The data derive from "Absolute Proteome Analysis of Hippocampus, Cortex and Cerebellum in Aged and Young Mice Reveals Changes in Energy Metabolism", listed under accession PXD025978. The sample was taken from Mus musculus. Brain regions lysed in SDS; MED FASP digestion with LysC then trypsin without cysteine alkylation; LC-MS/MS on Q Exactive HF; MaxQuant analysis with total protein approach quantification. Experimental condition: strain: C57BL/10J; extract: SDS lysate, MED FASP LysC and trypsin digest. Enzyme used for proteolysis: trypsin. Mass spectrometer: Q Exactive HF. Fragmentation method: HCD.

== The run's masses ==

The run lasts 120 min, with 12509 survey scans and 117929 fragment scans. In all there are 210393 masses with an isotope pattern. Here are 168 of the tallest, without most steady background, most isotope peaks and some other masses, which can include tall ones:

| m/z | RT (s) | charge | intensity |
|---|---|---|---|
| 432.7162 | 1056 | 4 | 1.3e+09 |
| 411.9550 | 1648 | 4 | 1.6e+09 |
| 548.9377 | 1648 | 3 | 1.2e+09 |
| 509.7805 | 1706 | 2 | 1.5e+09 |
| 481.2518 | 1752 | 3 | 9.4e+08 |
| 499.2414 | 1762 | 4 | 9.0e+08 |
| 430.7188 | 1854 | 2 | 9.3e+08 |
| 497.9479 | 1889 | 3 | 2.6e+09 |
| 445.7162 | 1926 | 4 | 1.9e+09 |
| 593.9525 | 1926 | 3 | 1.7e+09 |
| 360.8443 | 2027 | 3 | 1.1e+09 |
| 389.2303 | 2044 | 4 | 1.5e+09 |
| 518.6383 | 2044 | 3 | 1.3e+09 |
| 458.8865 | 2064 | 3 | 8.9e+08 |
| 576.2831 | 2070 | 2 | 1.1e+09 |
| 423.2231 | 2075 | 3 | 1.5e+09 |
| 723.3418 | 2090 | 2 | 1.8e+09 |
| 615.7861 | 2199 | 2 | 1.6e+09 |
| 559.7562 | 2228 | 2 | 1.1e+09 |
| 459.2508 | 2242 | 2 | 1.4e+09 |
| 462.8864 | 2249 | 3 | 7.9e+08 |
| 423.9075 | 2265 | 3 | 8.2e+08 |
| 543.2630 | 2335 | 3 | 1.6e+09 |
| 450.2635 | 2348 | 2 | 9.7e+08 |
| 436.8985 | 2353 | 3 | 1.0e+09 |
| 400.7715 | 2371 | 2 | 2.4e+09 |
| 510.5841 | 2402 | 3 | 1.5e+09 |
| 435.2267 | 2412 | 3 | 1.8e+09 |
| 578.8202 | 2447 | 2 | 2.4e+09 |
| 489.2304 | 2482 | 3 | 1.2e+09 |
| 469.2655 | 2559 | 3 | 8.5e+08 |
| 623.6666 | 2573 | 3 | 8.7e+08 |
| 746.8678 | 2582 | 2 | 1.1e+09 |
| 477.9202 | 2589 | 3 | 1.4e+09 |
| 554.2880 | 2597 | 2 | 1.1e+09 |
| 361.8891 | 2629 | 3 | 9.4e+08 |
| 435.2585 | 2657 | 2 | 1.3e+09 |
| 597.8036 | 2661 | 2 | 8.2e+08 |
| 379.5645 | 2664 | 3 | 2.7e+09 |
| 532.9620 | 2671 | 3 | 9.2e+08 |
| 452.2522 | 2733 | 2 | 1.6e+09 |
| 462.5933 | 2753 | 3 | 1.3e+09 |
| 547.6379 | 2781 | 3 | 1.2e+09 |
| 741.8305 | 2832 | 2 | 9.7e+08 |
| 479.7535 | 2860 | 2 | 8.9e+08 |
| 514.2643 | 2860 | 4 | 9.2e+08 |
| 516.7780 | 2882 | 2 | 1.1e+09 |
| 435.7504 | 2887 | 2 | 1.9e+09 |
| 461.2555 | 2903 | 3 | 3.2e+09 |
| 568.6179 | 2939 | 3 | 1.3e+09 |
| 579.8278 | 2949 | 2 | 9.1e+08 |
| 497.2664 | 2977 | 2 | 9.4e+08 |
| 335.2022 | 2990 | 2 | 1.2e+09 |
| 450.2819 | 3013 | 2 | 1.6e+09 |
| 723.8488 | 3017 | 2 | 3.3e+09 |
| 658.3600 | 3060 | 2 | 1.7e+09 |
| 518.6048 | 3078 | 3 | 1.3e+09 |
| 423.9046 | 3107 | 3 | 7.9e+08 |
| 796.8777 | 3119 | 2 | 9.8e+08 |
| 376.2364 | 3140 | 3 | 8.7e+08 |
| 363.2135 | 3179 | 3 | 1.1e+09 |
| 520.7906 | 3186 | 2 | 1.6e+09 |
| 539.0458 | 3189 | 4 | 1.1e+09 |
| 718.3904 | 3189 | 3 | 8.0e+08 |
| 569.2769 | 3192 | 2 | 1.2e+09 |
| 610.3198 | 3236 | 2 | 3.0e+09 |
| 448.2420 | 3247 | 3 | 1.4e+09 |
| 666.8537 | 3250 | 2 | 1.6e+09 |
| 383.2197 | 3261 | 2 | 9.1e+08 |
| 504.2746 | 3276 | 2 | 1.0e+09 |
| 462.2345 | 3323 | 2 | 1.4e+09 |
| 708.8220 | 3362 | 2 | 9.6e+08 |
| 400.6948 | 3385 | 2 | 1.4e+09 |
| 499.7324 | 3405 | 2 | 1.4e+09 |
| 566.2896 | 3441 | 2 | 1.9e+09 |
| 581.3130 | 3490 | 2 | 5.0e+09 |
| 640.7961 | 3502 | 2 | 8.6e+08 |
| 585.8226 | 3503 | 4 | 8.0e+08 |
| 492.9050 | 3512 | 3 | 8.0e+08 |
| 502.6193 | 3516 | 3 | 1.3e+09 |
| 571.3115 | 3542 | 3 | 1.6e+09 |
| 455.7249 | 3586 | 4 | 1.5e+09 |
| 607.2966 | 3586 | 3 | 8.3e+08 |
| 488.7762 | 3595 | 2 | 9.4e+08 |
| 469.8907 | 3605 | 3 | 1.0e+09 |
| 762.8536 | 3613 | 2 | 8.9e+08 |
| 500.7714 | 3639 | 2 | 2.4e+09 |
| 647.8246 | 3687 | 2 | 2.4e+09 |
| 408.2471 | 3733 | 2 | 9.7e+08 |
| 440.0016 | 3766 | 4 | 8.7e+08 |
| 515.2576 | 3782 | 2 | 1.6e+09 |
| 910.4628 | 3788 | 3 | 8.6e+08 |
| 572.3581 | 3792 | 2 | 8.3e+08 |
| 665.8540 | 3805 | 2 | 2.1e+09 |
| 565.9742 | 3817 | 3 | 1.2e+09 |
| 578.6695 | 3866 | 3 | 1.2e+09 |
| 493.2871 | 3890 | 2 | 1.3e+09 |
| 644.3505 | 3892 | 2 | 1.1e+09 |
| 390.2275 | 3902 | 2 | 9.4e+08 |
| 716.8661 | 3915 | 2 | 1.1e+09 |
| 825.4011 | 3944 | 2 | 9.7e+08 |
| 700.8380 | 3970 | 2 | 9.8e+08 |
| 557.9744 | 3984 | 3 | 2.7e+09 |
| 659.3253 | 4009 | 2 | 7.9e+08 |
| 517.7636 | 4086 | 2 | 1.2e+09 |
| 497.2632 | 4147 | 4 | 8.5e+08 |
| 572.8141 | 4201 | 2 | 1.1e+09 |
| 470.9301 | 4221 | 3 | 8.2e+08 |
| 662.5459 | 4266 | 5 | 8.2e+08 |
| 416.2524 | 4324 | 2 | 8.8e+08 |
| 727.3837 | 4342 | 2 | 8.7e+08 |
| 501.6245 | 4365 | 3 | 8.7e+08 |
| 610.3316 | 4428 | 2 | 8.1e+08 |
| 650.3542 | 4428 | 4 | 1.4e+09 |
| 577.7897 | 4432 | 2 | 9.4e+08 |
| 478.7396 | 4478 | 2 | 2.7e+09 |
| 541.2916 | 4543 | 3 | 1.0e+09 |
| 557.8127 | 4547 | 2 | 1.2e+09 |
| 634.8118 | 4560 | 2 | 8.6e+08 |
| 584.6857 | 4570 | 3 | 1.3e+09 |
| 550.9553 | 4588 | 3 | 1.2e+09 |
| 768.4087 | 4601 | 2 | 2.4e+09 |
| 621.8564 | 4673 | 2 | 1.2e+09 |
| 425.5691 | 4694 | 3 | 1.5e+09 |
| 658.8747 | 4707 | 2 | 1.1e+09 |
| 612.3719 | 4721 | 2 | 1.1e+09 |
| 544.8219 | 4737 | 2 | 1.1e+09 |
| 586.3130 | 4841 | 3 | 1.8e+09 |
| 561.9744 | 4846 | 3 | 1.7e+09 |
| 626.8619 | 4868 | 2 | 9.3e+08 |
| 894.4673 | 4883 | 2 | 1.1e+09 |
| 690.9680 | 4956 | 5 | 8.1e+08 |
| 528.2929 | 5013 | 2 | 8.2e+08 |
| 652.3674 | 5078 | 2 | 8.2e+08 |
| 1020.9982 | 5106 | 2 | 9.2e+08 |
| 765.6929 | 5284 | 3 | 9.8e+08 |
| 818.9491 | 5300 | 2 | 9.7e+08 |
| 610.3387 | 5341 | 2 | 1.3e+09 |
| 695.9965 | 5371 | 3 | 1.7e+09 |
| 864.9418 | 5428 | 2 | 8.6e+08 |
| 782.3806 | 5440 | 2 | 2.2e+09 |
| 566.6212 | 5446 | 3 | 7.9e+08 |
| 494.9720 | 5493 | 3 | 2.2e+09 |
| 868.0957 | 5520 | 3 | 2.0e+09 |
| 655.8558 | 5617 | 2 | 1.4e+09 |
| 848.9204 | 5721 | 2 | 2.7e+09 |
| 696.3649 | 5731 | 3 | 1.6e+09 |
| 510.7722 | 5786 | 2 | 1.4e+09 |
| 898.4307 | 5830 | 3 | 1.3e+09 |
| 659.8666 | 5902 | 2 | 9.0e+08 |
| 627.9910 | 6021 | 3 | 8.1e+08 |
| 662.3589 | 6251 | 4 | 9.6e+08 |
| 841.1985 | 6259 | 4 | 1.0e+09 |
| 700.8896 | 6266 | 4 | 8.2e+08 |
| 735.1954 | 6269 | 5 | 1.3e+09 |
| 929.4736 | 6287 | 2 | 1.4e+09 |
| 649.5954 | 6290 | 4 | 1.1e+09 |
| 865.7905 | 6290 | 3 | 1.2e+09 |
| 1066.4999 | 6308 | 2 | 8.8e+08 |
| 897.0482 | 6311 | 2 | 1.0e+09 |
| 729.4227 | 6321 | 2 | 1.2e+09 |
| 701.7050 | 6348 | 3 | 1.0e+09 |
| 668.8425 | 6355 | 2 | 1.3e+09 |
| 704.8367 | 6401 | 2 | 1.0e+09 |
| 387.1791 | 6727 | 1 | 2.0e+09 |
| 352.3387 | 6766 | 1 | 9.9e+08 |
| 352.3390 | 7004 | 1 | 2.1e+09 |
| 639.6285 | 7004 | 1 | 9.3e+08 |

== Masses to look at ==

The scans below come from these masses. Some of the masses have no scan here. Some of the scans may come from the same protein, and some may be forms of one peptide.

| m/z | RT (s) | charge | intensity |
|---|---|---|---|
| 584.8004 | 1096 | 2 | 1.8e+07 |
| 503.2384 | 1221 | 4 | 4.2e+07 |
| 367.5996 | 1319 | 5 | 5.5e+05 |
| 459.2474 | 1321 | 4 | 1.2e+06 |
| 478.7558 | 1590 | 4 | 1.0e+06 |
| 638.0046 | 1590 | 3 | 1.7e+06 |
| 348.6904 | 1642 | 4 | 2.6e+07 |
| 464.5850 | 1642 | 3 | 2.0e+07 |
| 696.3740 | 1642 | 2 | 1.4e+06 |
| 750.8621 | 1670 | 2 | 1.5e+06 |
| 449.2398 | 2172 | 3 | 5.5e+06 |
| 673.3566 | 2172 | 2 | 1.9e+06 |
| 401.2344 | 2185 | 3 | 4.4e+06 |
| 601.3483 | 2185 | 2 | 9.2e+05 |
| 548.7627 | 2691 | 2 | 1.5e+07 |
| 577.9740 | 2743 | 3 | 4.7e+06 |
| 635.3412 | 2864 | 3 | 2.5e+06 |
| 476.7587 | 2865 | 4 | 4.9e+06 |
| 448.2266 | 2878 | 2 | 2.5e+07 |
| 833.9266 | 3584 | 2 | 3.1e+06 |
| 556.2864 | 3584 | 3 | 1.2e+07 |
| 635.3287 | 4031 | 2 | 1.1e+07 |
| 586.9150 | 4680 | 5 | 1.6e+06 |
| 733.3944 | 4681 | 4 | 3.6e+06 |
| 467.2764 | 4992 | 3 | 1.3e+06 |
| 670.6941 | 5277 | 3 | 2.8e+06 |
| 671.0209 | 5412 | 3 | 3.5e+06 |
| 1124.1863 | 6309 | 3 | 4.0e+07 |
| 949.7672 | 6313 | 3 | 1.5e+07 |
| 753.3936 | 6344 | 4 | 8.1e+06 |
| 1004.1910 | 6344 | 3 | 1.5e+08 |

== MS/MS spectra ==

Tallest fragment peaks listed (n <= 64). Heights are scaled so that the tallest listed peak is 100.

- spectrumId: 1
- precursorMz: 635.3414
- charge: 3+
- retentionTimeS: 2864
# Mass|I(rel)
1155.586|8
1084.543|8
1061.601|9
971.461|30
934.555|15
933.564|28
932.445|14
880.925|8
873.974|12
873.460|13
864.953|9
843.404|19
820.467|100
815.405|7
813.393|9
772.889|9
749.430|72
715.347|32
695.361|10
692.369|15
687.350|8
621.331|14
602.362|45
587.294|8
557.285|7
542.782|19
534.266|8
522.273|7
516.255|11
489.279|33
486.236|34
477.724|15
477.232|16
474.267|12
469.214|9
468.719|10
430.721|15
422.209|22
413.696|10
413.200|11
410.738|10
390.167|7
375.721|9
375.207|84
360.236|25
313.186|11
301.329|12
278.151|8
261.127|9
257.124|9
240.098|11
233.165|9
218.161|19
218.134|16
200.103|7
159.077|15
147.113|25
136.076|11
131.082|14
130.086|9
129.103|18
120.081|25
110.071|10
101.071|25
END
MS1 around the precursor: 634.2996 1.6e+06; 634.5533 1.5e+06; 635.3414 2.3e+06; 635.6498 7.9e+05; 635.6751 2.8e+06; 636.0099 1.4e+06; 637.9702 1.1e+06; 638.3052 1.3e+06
Putative peptide: GTSNRAQQQLAFLEGRK
Confidence: 0.99
Other candidates: n/a
From: Coiled-coil and C2 domain-containing protein 1A (Cc2d1a, Q8K1A6)
Assigned peaks: 101.071: imm(Q); 120.081: imm(F); 129.103: y1-H2O; 130.086: y1-NH3; 131.082: a2; 147.113: y1; 159.077: b2; 200.103: internal AQ; 257.124: internal QQ; 313.186: internal QLA; 360.236: y3; 410.738: y7++; 413.200: b8-H2O++; 413.696: b8-NH3++; 422.209: b8++; 477.232: b9-H2O++; 477.724: b9-NH3++; 486.236: b9++; 489.279: y4; 516.255: b5; 534.266: b10-NH3++; 542.782: b10++; 587.294: b6; 602.362: y5; 687.350: a7; 715.347: b7; 749.430: y6; 772.889: b14++; 820.467: y7; 843.404: b8; 864.953: y15-NH3++; 873.460: y15++; 933.564: y8; 971.461: b9; 1061.601: y9; 1084.543: b10; 1155.586: b11

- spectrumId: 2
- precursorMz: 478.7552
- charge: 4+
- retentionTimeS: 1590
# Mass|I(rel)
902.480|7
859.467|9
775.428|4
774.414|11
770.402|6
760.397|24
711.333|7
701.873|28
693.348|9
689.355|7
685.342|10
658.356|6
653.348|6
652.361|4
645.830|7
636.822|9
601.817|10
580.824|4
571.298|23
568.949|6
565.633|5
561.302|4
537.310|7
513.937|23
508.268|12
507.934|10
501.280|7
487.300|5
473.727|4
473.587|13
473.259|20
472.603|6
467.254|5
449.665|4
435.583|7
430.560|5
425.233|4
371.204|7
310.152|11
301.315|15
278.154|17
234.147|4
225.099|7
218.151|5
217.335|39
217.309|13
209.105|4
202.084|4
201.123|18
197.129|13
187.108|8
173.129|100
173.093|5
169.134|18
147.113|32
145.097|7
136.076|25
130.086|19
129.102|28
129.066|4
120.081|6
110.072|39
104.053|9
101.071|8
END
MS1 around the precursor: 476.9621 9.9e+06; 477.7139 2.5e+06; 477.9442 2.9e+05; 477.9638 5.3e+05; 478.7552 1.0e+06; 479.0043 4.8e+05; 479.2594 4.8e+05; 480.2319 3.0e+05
Putative peptide: SLTAHSISNVQQSRNAAK
Confidence: 0.99
Other candidates: n/a
From: Spermatogenesis-associated serine-rich protein 2 (Spats2, Q8K1N4)
Assigned peaks: 101.071: imm(Q); 110.072: imm(H); 129.102: y1-H2O; 130.086: y1-NH3; 145.097: y3++; 147.113: y1; 173.093: internal TA; 173.129: a2; 201.123: b2; 202.084: internal SN; 209.105: internal AH; 218.151: y2; 225.099: internal HS; 310.152: internal TAH; 501.280: y9++; 513.937: y14+++; 571.298: y16+++; 601.817: y11++; 658.356: y12++; 701.873: y13++; 770.402: y14++; 774.414: y7; 902.480: y8

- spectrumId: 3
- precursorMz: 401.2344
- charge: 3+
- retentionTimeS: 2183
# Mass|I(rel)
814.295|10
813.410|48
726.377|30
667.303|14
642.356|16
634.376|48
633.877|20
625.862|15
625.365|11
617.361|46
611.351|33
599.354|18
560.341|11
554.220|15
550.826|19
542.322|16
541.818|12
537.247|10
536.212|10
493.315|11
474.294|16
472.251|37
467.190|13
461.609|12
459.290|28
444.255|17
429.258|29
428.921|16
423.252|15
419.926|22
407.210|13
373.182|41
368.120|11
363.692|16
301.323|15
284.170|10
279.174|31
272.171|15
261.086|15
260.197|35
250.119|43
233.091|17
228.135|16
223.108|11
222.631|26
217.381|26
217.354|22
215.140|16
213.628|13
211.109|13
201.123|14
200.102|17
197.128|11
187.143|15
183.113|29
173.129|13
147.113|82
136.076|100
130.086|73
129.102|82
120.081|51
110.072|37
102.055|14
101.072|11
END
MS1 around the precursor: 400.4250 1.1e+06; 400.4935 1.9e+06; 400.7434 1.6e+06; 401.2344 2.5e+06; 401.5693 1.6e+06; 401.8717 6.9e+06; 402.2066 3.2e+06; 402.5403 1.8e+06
Putative peptide: TDRVLGTAQLK
Confidence: 0.99
Other candidates: n/a
From: Coiled-coil and C2 domain-containing protein 1A (Cc2d1a, Q8K1A6)
Assigned peaks: 101.072: imm(Q); 129.102: y1-H2O; 130.086: y1-NH3; 147.113: y1; 260.197: y2; 363.692: b7-NH3++; 373.182: b3; 444.255: a4; 459.290: y4; 472.251: b4; 493.315: y9++; 541.818: y10-H2O++; 542.322: y10-H2O++ 13C; 550.826: y10++; 560.341: y5; 599.354: y6-H2O; 617.361: y6; 642.356: b6; 726.377: b7-NH3

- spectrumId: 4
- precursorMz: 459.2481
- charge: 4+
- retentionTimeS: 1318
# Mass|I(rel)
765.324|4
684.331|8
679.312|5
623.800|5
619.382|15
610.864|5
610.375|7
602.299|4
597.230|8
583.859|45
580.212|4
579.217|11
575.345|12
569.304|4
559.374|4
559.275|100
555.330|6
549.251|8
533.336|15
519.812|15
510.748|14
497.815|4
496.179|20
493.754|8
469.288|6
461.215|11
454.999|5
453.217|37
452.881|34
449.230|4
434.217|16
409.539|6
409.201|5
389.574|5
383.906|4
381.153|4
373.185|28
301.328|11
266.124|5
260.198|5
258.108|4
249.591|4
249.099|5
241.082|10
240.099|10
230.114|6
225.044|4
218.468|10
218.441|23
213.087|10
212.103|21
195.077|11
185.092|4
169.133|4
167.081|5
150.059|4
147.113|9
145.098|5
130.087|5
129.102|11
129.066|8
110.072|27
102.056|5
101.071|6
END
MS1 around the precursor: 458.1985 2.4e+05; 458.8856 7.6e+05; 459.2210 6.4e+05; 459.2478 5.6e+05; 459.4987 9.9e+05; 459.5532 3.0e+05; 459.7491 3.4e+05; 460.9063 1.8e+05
Putative peptide: HQDDTATATRHLRIAK
Confidence: 0.99
Other candidates: n/a
From: Coiled-coil and C2 domain-containing protein 1A (Cc2d1a, Q8K1A6)
Assigned peaks: 101.071: imm(Q); 110.072: imm(H); 129.102: y1-H2O; 130.087: y1-NH3; 147.113: y1; 249.099: b2-NH3; 266.124: b2; 381.153: b3; 389.574: y10+++; 496.179: b4; 497.815: y8++; 533.336: y9++; 549.251: b10++; 575.345: y10-NH3++; 579.217: b5-H2O; 583.859: y10++; 597.230: b5; 610.375: y11-H2O++; 610.864: y11-NH3++; 619.382: y11++

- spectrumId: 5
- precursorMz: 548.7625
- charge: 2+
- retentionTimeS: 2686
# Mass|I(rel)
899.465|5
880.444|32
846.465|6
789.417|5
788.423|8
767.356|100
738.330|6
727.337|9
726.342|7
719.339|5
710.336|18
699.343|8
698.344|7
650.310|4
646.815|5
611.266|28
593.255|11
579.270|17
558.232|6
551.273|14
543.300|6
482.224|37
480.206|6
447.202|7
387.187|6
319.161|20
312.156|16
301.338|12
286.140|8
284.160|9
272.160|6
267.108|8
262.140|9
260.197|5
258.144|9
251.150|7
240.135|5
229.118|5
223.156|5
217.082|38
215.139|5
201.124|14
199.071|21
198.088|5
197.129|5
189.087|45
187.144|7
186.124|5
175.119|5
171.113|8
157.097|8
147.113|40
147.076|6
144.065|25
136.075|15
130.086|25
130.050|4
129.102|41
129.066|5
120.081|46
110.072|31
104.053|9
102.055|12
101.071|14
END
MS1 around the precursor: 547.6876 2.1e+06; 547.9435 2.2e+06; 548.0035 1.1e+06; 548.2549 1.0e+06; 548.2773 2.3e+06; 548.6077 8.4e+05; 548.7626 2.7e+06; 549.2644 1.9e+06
Putative peptide: DTLGVEYGDK
Confidence: 0.99
Other candidates: n/a
From: Guanine nucleotide-binding protein G(o) subunit alpha (Gnao1, P18872)
Assigned peaks: 102.055: imm(E); 129.102: y1-H2O; 130.086: y1-NH3; 136.075: imm(Y); 147.113: y1; 157.097: internal GV; 171.113: internal LG; 187.144: internal TL-CO; 189.087: a2; 197.129: internal TL-H2O; 199.071: b2-H2O; 201.124: internal VE-CO; 215.139: internal TL; 217.082: b2; 229.118: internal VE; 262.140: y2; 272.160: internal TLG; 286.140: internal GVE; 312.156: b3-H2O; 319.161: y3; 387.187: b4; 482.224: y4; 593.255: y5-H2O; 611.266: y5; 710.336: y6; 767.356: y7; 880.444: y8

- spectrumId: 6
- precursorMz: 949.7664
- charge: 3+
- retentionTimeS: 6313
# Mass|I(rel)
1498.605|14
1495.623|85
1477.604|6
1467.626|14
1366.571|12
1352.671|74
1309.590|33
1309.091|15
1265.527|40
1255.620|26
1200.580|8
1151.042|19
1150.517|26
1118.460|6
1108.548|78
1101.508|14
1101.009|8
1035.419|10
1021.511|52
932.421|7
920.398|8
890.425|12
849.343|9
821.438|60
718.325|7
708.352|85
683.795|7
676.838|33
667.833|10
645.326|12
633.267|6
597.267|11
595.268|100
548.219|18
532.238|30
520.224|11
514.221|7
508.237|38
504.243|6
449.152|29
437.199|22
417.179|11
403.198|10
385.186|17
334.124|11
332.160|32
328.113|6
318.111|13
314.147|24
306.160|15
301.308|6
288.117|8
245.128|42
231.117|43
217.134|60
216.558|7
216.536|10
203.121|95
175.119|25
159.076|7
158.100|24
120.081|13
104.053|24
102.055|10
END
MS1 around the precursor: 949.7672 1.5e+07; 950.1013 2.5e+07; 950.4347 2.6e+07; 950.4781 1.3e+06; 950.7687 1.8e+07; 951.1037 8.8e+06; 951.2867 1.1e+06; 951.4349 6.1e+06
Putative peptide: MVCDVVSRMEDTEPFSAELLSAMMR
Confidence: 0.99
Other candidates: n/a
From: Guanine nucleotide-binding protein G(o) subunit alpha (Gnao1, P18872)
Assigned peaks: 102.055: imm(E); 104.053: imm(M); 120.081: imm(F); 159.076: internal SA; 175.119: y1; 203.121: a2; 217.134: internal PF-CO; 231.117: b2; 245.128: internal PF; 288.117: internal SAE; 306.160: y2; 314.147: internal PFS-H2O; 318.111: internal VCD; 332.160: internal PFS; 334.124: b3; 403.198: internal PFSA; 417.179: internal VCDV; 437.199: y3; 449.152: b4; 508.237: y4; 520.224: a5; 532.238: internal PFSAE; 548.219: b5; 595.268: y5; 633.267: b11++; 645.326: internal PFSAEL; 667.833: y12-H2O++; 676.838: y12++; 683.795: b12++; 708.352: y6; 821.438: y7; 890.425: b8; 1021.511: y9; 1101.009: y19++; 1101.508: y19++ 13C; 1108.548: y10; 1150.517: b10; 1255.620: y11; 1265.527: b11; 1309.091: y23++; 1309.590: y23++ 13C; 1352.671: y12; 1366.571: b12; 1467.626: a13; 1477.604: b13-H2O; 1495.623: b13

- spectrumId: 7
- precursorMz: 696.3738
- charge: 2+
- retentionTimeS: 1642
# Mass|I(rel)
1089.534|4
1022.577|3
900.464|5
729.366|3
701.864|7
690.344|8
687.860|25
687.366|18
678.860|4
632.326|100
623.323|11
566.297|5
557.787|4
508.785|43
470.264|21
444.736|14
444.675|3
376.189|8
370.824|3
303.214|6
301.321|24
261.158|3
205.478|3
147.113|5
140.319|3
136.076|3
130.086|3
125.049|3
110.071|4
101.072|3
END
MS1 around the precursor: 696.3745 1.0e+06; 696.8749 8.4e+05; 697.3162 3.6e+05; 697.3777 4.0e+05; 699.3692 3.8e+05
Putative peptide: LFDVGGQRSERK
Confidence: 0.90
Other candidates: n/a
From: Guanine nucleotide-binding protein G(o) subunit alpha (Gnao1, P18872)
Assigned peaks: 101.072: imm(Q); 130.086: y1-NH3; 147.113: y1; 261.158: b2; 303.214: y2; 376.189: b3; 508.785: y9++; 557.787: y10-NH3++; 566.297: y10++; 623.323: b11++; 687.366: parent-H2O++; 687.860: parent-NH3++; 900.464: y8-NH3; 1089.534: b10

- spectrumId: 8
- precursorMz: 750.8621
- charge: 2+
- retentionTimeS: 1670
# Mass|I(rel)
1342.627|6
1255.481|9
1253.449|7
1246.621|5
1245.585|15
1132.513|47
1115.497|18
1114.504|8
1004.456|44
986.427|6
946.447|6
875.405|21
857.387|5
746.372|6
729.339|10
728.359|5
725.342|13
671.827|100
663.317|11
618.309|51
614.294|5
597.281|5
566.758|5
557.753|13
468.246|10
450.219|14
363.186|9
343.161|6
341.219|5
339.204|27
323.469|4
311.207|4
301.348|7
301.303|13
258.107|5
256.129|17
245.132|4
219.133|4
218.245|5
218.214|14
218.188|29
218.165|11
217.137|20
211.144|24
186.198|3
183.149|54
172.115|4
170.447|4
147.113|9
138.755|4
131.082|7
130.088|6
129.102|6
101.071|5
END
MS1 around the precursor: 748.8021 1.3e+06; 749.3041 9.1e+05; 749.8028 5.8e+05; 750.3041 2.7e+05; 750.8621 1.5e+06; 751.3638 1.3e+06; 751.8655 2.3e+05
Putative peptide: SAPIQEEQPASSEK
Confidence: 0.99
Other candidates: n/a
From: Spermatogenesis-associated serine-rich protein 2 (Spats2, Q8K1N4)
Assigned peaks: 101.071: imm(Q); 129.102: y1-H2O; 130.088: y1-NH3; 131.082: a2; 147.113: y1; 183.149: internal PI-CO; 211.144: internal PI; 256.129: b3; 258.107: internal QE; 339.204: internal PIQ; 343.161: internal PASS; 363.186: y3; 450.219: y4; 468.246: internal PIQE; 557.753: y10-H2O++; 566.758: y10++; 614.294: y11-H2O++; 618.309: y6; 663.317: y12-NH3++; 671.827: y12++; 725.342: internal PIQEEQ; 728.359: y7-H2O; 729.339: y7-NH3; 746.372: y7; 857.387: y8-H2O; 875.405: y8; 986.427: y9-H2O; 1004.456: y9; 1114.504: y10-H2O; 1115.497: y10-NH3; 1132.513: y10; 1245.585: y11

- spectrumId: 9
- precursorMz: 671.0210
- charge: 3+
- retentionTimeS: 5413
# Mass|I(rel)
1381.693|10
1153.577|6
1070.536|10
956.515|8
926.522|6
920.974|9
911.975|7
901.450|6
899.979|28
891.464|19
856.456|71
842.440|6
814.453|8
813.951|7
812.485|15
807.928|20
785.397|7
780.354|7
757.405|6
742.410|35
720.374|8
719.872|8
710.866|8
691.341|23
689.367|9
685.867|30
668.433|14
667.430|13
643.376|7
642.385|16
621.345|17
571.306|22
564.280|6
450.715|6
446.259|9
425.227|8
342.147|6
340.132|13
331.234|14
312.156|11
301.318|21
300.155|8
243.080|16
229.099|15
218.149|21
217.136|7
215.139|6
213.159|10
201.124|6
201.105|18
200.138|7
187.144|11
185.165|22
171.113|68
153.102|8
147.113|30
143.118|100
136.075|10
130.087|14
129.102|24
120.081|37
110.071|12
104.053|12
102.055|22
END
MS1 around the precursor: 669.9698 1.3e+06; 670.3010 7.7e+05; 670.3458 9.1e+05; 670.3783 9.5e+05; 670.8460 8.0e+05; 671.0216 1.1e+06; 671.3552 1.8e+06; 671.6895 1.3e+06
Putative peptide: GLEPMLEASRN[Deamidated]GLPVDIAK
Confidence: 0.90
Other candidates: n/a
From: Coiled-coil and C2 domain-containing protein 1A (Cc2d1a, Q8K1A6)
Assigned peaks: 102.055: imm(E); 104.053: imm(M); 129.102: y1-H2O; 130.087: y1-NH3; 143.118: a2; 147.113: y1; 153.102: b2-H2O; 171.113: b2; 200.138: y2-H2O; 201.105: internal PM-CO; 201.124: y2-NH3; 218.149: y2; 229.099: internal PM; 300.155: b3; 312.156: internal PVD; 331.234: y3; 446.259: y4; 571.306: y16+++; 621.345: y12++; 642.385: y6; 685.867: y13++; 742.410: y14++; 807.928: y15++; 812.485: y8; 856.456: y16++; 911.975: y17-H2O++; 920.974: y17++

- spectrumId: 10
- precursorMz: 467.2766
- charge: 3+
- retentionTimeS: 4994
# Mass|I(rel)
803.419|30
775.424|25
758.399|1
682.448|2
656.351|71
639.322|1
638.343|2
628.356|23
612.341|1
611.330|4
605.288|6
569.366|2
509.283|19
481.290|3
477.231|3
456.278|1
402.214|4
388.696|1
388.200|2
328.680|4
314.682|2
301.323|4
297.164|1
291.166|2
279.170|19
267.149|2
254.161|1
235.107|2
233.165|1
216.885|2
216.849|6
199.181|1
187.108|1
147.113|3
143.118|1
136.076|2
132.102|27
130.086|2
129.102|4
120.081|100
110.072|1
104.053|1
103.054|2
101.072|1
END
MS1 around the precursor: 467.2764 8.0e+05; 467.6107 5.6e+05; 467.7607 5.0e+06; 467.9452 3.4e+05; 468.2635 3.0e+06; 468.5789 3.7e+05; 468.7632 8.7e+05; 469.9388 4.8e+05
Putative peptide: DVKLLLLGAGESGK
Confidence: 0.90
Other candidates: n/a
From: Guanine nucleotide-binding protein G(o) subunit alpha (Gnao1, P18872)
Assigned peaks: 129.102: y1-H2O; 130.086: y1-NH3; 147.113: y1; 187.108: a2; 291.166: y3; 456.278: b4; 477.231: y5; 569.366: b5; 605.288: y7; 682.448: b6

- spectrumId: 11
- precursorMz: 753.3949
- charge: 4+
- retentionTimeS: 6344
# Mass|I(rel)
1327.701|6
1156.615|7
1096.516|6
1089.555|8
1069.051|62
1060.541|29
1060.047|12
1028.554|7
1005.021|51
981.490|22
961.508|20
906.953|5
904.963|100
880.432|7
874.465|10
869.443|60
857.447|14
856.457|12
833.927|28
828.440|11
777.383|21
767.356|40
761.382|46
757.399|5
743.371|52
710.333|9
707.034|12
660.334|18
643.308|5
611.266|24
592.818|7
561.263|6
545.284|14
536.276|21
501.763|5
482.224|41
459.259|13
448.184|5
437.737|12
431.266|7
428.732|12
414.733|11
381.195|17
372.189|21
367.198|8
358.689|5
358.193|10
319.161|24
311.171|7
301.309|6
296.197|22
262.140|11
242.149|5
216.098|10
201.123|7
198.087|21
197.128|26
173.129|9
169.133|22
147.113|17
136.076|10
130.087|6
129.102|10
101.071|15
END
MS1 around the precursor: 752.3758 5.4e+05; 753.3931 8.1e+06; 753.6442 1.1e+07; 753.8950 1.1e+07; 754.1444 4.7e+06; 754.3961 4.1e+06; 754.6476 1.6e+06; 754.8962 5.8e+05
Against scan 5, this peptide measures about 1914.04 Da heavier. Shared peaks include that scan's y1, y2, y3, y4, y5, y6, y7 and y8.
Putative peptide: PVVYSNTIQSLAAIVRAMDTLGVEYGDK
Confidence: 0.99
Other candidates: n/a
From: Guanine nucleotide-binding protein G(o) subunit alpha (Gnao1, P18872)
Assigned peaks: 101.071: imm(Q); 129.102: y1-H2O; 130.087: y1-NH3; 136.076: imm(Y); 147.113: y1; 169.133: a2; 173.129: internal SL-CO; 197.128: b2; 198.087: internal NT-H2O; 201.123: internal SL; 216.098: internal NT; 242.149: internal IQ; 262.140: y2; 296.197: b3; 319.161: y3; 431.266: a4; 459.259: b4; 482.224: y4; 611.266: y5; 643.308: b6-NH3; 660.334: b6; 710.333: y6; 743.371: b7-H2O; 761.382: b7; 767.356: y7; 777.383: y14++; 833.927: y15++; 856.457: b8-H2O; 857.447: b8-NH3; 869.443: y16++; 874.465: b8; 880.432: y8; 904.963: y17++; 961.508: y18++; 981.490: y9; 1005.021: y19++; 1060.047: y20-H2O++; 1060.541: y20-NH3++; 1069.051: y20++; 1089.555: b10; 1096.516: y10

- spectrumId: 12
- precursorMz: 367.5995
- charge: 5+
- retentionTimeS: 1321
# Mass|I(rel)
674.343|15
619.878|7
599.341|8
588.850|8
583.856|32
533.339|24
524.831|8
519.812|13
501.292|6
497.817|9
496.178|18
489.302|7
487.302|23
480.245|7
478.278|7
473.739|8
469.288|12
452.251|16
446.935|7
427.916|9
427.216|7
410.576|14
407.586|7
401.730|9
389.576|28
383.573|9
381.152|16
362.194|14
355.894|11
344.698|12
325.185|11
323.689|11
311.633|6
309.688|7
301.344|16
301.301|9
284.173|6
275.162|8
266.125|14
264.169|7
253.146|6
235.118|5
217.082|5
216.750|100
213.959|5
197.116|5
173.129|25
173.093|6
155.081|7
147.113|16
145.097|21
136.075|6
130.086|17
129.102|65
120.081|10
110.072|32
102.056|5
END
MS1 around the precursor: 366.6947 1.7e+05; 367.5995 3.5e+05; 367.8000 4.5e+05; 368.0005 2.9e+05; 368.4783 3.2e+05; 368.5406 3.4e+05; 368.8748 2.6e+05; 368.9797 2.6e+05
Same neutral mass as scan 4, at another charge and at about the same time. Recurring here: scan 4's b2, b3, b4, y1, y8++, y9++, y10++ and y10+++.
Putative peptide: HQDDTATATRHLRIAK
Confidence: 0.90
Other candidates: n/a
From: Coiled-coil and C2 domain-containing protein 1A (Cc2d1a, Q8K1A6)
Assigned peaks: 110.072: imm(H); 129.102: y1-H2O; 130.086: y1-NH3; 147.113: y1; 266.125: b2; 355.894: y9+++; 381.152: b3; 389.576: y10+++; 446.935: y12+++; 489.302: y8-NH3++; 496.178: b4; 497.817: y8++; 524.831: y9-NH3++; 533.339: y9++; 583.856: y10++

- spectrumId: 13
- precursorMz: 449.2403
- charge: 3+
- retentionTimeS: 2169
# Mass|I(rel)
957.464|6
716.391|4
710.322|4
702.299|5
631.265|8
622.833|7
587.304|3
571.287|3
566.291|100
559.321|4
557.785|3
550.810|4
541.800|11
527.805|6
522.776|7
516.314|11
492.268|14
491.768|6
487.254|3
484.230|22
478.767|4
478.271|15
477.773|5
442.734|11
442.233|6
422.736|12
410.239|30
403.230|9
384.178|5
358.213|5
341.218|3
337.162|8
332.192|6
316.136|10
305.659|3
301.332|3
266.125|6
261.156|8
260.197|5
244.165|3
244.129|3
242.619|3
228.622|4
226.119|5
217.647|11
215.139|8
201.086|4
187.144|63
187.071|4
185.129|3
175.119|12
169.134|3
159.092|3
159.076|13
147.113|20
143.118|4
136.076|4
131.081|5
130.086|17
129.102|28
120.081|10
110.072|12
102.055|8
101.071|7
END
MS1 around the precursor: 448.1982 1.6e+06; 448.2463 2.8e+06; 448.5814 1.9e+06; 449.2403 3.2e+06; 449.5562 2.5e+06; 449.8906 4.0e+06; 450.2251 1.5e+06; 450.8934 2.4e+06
Putative peptide: TLSAEERAALER
Confidence: 0.99
Other candidates: n/a
From: Guanine nucleotide-binding protein G(o) subunit alpha (Gnao1, P18872)
Assigned peaks: 102.055: imm(E); 175.119: y1; 187.144: a2; 215.139: b2; 358.213: y6++; 422.736: y7++; 487.254: y8++; 522.776: y9++; 559.321: y5; 566.291: y10++; 622.833: y11++

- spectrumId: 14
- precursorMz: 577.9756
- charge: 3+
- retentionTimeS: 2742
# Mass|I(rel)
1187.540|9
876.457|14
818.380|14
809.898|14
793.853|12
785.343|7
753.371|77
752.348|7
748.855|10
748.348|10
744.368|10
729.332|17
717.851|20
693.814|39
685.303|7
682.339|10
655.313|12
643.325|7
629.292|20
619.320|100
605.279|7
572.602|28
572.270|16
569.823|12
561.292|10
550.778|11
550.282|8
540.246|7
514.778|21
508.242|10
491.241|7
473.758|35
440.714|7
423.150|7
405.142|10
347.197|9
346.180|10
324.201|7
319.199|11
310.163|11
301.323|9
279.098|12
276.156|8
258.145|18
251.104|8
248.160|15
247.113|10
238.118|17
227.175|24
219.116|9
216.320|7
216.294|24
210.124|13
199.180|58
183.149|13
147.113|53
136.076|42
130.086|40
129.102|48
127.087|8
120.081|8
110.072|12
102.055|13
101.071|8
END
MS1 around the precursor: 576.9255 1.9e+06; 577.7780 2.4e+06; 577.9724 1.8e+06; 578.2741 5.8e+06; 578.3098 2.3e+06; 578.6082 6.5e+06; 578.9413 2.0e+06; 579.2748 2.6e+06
Putative peptide: LLAACSQREQALEATK
Confidence: 0.90
Other candidates: n/a
From: Rhotekin (Rtkn, Q8C6B2)
Assigned peaks: 101.071: imm(Q); 102.055: imm(E); 129.102: y1-H2O; 130.086: y1-NH3; 147.113: y1; 199.180: a2; 227.175: b2; 248.160: y2; 319.199: y3; 514.778: y9-NH3++; 550.778: b10++; 682.339: y12++; 717.851: y13++; 744.368: y14-H2O++; 753.371: y14++

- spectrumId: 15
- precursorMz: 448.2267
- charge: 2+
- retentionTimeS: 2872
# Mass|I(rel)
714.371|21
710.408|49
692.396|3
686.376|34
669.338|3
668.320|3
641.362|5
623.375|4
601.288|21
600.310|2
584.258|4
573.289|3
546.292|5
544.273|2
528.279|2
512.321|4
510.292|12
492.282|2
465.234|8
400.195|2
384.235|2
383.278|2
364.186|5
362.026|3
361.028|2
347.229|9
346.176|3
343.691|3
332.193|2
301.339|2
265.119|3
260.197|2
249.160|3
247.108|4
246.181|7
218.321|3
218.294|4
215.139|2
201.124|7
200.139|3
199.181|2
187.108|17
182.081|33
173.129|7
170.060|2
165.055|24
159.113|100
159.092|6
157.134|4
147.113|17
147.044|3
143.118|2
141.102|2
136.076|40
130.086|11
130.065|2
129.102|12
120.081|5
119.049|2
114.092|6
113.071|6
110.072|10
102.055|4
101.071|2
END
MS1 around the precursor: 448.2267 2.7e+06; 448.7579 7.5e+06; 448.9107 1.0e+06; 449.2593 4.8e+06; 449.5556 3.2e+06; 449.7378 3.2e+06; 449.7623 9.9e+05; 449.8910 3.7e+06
Putative peptide: NLRGCGLY
Confidence: 0.95
Other candidates: n/a
From: Guanine nucleotide-binding protein G(o) subunit alpha (Gnao1, P18872)
Assigned peaks: 136.076: imm(Y); 182.081: y1; 200.139: a2; 384.235: b3; 573.289: a6; 584.258: b6-NH3; 601.288: b6; 668.320: y6; 686.376: a7; 714.371: b7
Probable co-eluting peptide: SVSLYTVK (2+, m/z 448.76): 147.113: y1; 187.108: b2; 246.181: y2; 347.229: y3; 510.292: y4; 623.375: y5; 710.408: y6

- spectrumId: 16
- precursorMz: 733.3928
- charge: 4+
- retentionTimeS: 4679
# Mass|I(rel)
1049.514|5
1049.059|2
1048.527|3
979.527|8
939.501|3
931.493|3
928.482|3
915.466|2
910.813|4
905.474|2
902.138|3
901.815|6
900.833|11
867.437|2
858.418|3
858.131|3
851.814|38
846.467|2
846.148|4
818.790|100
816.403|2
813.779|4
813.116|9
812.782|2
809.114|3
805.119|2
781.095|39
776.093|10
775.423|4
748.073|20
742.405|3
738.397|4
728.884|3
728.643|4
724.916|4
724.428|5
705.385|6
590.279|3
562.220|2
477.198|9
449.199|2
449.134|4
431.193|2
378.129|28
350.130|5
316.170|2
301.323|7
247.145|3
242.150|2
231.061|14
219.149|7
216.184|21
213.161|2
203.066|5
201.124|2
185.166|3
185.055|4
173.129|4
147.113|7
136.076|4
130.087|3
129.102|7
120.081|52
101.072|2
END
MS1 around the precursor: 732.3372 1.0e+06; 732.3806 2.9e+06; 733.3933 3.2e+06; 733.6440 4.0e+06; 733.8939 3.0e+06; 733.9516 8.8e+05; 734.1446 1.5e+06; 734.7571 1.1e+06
Putative peptide: DDFVLVQRPGPGLSQEAVRRYGELTK
Confidence: 0.90
Other candidates: n/a
From: Coiled-coil and C2 domain-containing protein 1A (Cc2d1a, Q8K1A6)
Assigned peaks: 101.072: imm(Q); 120.081: imm(F); 129.102: y1-H2O; 130.087: y1-NH3; 136.076: imm(Y); 147.113: y1; 173.129: internal LS-CO; 185.166: internal VL-CO; 201.124: internal LS; 203.066: a2; 213.161: internal VL; 219.149: internal FV-CO; 231.061: b2; 247.145: internal FV; 350.130: a3; 378.129: b3; 449.199: a4; 477.198: b4; 590.279: b5; 705.385: y19+++; 728.884: parent-H2O++++; 748.073: y20+++; 781.095: y21+++; 818.790: y22+++; 851.814: y23+++; 900.833: y24+++; 979.527: y18++; 1049.059: y19-NH3++

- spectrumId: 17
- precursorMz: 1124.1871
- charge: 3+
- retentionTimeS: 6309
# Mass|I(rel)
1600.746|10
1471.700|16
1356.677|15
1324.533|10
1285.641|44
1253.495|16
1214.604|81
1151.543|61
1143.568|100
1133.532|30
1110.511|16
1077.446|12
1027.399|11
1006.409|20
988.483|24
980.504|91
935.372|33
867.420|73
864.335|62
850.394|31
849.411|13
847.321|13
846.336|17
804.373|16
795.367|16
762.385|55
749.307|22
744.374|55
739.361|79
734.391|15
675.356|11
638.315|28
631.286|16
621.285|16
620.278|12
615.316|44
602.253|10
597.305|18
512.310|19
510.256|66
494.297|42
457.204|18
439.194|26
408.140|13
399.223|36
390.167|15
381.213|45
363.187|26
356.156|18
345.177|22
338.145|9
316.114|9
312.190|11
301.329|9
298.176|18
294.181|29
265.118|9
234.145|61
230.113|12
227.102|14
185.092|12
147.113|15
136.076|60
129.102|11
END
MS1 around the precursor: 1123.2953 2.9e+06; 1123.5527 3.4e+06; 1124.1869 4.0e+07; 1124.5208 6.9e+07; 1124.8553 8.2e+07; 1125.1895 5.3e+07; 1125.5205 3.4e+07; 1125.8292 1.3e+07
Putative peptide: SPLTICFPEYPGSNTYEDAAAYIQTQFESK
Confidence: 0.99
Other candidates: n/a
From: Guanine nucleotide-binding protein G(o) subunit alpha (Gnao1, P18872)
Assigned peaks: 129.102: y1-H2O; 136.076: imm(Y); 147.113: y1; 185.092: b2; 227.102: internal PE; 230.113: internal QT; 234.145: y2; 265.118: internal TY; 294.181: internal PLT-H2O; 298.176: b3; 312.190: internal PLT; 316.114: internal EDA; 345.177: y3-H2O; 356.156: internal PGSN; 363.187: y3; 381.213: b4-H2O; 390.167: internal PEY; 399.223: b4; 408.140: internal YED; 457.204: internal PGSNT; 494.297: b5-H2O; 510.256: y4; 512.310: b5; 597.305: b6-H2O; 615.316: b6; 621.285: y5-NH3; 638.315: y5; 675.356: internal PLTICF; 734.391: a7; 739.361: y6; 744.374: b7-H2O; 762.385: b7; 849.411: y7-H2O; 850.394: y7-NH3; 867.420: y7; 980.504: y8; 988.483: b9; 1110.511: y20++; 1133.532: b10-H2O; 1143.568: y9; 1151.543: b10; 1214.604: y10; 1285.641: y11; 1356.677: y12; 1471.700: y13; 1600.746: y14

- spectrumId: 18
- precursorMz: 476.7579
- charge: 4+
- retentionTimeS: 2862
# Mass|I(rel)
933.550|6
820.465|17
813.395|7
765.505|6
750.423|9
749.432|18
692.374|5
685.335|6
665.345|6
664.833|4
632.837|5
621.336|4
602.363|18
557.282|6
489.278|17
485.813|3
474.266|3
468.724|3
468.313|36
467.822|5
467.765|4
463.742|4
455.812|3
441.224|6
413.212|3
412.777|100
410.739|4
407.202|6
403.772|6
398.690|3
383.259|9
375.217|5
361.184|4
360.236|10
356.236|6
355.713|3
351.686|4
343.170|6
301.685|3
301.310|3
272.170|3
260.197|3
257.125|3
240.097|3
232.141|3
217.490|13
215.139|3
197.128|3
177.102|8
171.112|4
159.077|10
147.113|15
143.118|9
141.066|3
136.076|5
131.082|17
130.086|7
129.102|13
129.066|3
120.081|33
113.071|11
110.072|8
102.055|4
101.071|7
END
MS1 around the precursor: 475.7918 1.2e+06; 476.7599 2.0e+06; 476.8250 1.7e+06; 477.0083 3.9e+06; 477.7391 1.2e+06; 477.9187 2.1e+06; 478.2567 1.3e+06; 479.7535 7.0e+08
Same neutral mass as scan 1, in a different charge state and at about the same time. Recurring here: that scan's y1, y3, y4, y5, y6, y7, y7++ and y8.
Putative peptide: GTSNRAQQQLAFLEGRK
Confidence: 0.99
Other candidates: n/a
From: Coiled-coil and C2 domain-containing protein 1A (Cc2d1a, Q8K1A6)
Assigned peaks: 101.071: imm(Q); 102.055: imm(E); 120.081: imm(F); 129.102: y1-H2O; 130.086: y1-NH3; 131.082: a2; 141.066: b2-H2O; 147.113: y1; 159.077: b2; 301.685: y5++; 343.170: internal EGR; 360.236: y3; 375.217: y6++; 410.739: y7++; 489.278: y4; 602.363: y5; 749.432: y6; 820.465: y7; 933.550: y8

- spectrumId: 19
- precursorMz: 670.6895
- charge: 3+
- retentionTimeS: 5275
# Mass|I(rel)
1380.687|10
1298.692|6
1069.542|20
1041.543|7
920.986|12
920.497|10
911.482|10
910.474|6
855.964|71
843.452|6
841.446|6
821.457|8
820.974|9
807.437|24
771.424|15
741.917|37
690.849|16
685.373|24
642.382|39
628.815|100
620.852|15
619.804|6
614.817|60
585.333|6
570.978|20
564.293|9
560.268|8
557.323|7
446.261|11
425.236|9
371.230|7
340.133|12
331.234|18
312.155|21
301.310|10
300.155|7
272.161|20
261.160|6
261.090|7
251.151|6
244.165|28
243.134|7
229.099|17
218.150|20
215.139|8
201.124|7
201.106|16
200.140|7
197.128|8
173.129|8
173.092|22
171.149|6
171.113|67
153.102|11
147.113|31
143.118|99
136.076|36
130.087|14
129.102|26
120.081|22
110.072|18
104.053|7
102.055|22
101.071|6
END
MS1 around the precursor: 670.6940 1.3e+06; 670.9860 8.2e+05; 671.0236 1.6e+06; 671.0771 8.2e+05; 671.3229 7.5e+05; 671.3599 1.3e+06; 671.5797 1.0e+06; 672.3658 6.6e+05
Compared with scan 9, this peptide measures about 0.99 Da lighter. Recurring here: scan 9's b2, b3, y1, y2, y3, y4 and y6. Moved by the same mass, divided by the ion's charge: scan 9's y12++ to 620.852, y13++ to 685.373, y14++ to 741.917, y15++ to 807.437, y16++ to 855.964.
Putative peptide: GLEPMLEASRNGLPVDIAK
Confidence: 0.90
Other candidates: n/a
From: Coiled-coil and C2 domain-containing protein 1A (Cc2d1a, Q8K1A6)
Assigned peaks: 102.055: imm(E); 104.053: imm(M); 129.102: y1-H2O; 130.087: y1-NH3; 143.118: a2; 147.113: y1; 153.102: b2-H2O; 171.113: b2; 197.128: internal PV; 200.140: y2-H2O; 201.106: internal PM-CO; 201.124: y2-NH3; 215.139: internal LE-CO; 218.150: y2; 229.099: internal PM; 243.134: internal LE; 272.161: a3; 300.155: b3; 312.155: internal PVD; 331.234: y3; 425.236: internal LPVD; 446.261: y4; 570.978: y16+++; 585.333: y11++; 620.852: y12++; 642.382: y6; 685.373: y13++; 741.917: y14++; 807.437: y15++; 855.964: y16++; 911.482: y17-H2O++

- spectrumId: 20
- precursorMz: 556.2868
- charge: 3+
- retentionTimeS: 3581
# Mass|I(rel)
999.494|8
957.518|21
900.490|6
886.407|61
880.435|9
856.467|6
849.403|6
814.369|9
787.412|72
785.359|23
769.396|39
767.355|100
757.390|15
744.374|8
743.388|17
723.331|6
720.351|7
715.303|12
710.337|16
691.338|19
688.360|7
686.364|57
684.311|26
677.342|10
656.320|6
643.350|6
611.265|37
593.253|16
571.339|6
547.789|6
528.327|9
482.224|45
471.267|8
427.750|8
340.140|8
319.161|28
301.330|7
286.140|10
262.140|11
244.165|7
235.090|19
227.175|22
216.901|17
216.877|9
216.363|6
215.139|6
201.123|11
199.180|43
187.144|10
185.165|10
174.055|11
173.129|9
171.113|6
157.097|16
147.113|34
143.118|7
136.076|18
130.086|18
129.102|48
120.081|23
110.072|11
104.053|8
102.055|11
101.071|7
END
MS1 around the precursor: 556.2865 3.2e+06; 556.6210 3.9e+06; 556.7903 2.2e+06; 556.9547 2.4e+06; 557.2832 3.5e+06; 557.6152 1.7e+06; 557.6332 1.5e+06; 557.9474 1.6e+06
Against scan 5, the neutral mass is about 570.33 Da heavier. Recurring here: that scan's y1, y2, y3, y4, y5, y6, y7 and y8. Moved by the same mass: that scan's b2 to 787.412 (b7 here), b4 to 957.518 (b9 here).
Putative peptide: IVRAMDTLGVEYGDK
Confidence: 0.99
Other candidates: n/a
From: Guanine nucleotide-binding protein G(o) subunit alpha (Gnao1, P18872)
Assigned peaks: 102.055: imm(E); 104.053: imm(M); 129.102: y1-H2O; 130.086: y1-NH3; 136.076: imm(Y); 143.118: internal LG-CO; 147.113: y1; 157.097: internal GV; 171.113: internal LG; 185.165: a2; 187.144: internal TL-CO; 215.139: internal TL; 262.140: y2; 286.140: internal GVE; 319.161: y3; 482.224: y4; 571.339: b5; 593.253: y5-H2O; 611.265: y5; 686.364: b6; 710.337: y6; 767.355: y7; 769.396: b7-H2O; 787.412: b7; 880.435: y8; 900.490: b8; 957.518: b9

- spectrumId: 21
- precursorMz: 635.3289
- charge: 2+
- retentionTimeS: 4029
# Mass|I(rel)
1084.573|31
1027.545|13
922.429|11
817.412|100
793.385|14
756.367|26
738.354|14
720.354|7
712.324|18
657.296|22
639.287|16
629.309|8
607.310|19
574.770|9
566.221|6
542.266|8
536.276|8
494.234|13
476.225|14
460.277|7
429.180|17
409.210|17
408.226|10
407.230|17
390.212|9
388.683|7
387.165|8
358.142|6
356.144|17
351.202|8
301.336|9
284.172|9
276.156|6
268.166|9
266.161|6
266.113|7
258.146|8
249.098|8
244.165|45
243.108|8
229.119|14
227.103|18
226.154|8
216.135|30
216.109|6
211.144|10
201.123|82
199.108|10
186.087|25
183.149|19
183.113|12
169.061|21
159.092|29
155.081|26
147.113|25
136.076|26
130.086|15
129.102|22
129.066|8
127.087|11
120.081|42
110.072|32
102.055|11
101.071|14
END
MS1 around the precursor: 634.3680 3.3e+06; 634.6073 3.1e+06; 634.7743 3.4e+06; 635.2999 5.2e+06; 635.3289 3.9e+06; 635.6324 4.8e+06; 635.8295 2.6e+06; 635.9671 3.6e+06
Putative peptide: GQGPLPMEAIEK
Confidence: 0.99
Other candidates: n/a
From: Coiled-coil and C2 domain-containing protein 1A (Cc2d1a, Q8K1A6)
Assigned peaks: 101.071: imm(Q); 102.055: imm(E); 129.102: y1-H2O; 130.086: y1-NH3; 147.113: y1; 169.061: b2-NH3; 186.087: b2; 243.108: b3; 258.146: y2-H2O; 268.166: internal GPL; 276.156: y2; 358.142: internal PME; 409.210: y7++; 429.180: internal PMEA; 460.277: y4; 542.266: internal PMEAI; 720.354: y6; 817.412: y7; 1027.545: y9; 1084.573: y10

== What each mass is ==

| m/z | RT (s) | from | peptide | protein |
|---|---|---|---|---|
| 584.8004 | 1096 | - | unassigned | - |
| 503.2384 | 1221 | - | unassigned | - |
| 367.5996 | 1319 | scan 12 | HQDDTATATRHLRIAK | Cc2d1a |
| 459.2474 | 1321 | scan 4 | HQDDTATATRHLRIAK | Cc2d1a |
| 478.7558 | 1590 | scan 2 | SLTAHSISNVQQSRNAAK | Spats2 |
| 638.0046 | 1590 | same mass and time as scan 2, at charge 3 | SLTAHSISNVQQSRNAAK | Spats2 |
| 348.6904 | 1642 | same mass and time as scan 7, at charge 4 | LFDVGGQRSERK | Gnao1 |
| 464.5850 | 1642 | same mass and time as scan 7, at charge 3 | LFDVGGQRSERK | Gnao1 |
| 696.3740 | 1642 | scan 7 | LFDVGGQRSERK | Gnao1 |
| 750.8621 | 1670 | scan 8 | SAPIQEEQPASSEK | Spats2 |
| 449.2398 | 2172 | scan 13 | TLSAEERAALER | Gnao1 |
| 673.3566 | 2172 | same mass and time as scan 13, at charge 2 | TLSAEERAALER | Gnao1 |
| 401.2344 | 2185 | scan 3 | TDRVLGTAQLK | Cc2d1a |
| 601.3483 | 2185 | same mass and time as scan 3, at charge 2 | TDRVLGTAQLK | Cc2d1a |
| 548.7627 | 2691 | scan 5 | DTLGVEYGDK | Gnao1 |
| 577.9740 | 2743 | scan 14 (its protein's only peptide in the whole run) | LLAACSQREQALEATK | Rtkn (rests on one peptide) |
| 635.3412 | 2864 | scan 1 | GTSNRAQQQLAFLEGRK | Cc2d1a |
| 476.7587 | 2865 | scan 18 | GTSNRAQQQLAFLEGRK | Cc2d1a |
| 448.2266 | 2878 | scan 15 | NLRGCGLY | Gnao1 |
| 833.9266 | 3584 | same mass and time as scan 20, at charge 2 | IVRAMDTLGVEYGDK | Gnao1 |
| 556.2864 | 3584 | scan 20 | IVRAMDTLGVEYGDK | Gnao1 |
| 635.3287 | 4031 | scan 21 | GQGPLPMEAIEK | Cc2d1a |
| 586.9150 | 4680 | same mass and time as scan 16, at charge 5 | DDFVLVQRPGPGLSQEAVRRYGELTK | Cc2d1a |
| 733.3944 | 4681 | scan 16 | DDFVLVQRPGPGLSQEAVRRYGELTK | Cc2d1a |
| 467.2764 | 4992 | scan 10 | DVKLLLLGAGESGK | Gnao1 |
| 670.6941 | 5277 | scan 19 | GLEPMLEASRNGLPVDIAK | Cc2d1a |
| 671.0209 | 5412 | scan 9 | GLEPMLEASRN[Deamidated]GLPVDIAK | Cc2d1a |
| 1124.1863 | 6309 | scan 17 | SPLTICFPEYPGSNTYEDAAAYIQTQFESK | Gnao1 |
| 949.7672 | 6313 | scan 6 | MVCDVVSRMEDTEPFSAELLSAMMR | Gnao1 |
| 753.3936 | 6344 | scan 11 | PVVYSNTIQSLAAIVRAMDTLGVEYGDK | Gnao1 |
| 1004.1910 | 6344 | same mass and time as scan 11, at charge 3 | PVVYSNTIQSLAAIVRAMDTLGVEYGDK | Gnao1 |

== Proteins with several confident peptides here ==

- Scans 1, 3, 4, 9, 12, 16, 18, 19 and 21: 6 peptides of Coiled-coil and C2 domain-containing protein 1A (Cc2d1a, Q8K1A6). These scans cover residues 64-75, 269-284, 478-494, 522-540, 549-574 and 740-750 of its 943 residues.
- Scans 2 and 8: 2 peptides of Spermatogenesis-associated serine-rich protein 2 (Spats2, Q8K1N4). These scans cover residues 112-125 and 189-206 of its 545 residues.
- Scans 5, 6, 7, 10, 11, 13, 15, 17 and 20: 9 peptides of Guanine nucleotide-binding protein G(o) subunit alpha (Gnao1, P18872). These scans cover residues 4-15, 33-46, 71-98, 106-130, 199-210, 282-311 and 347-354 of its 354 residues.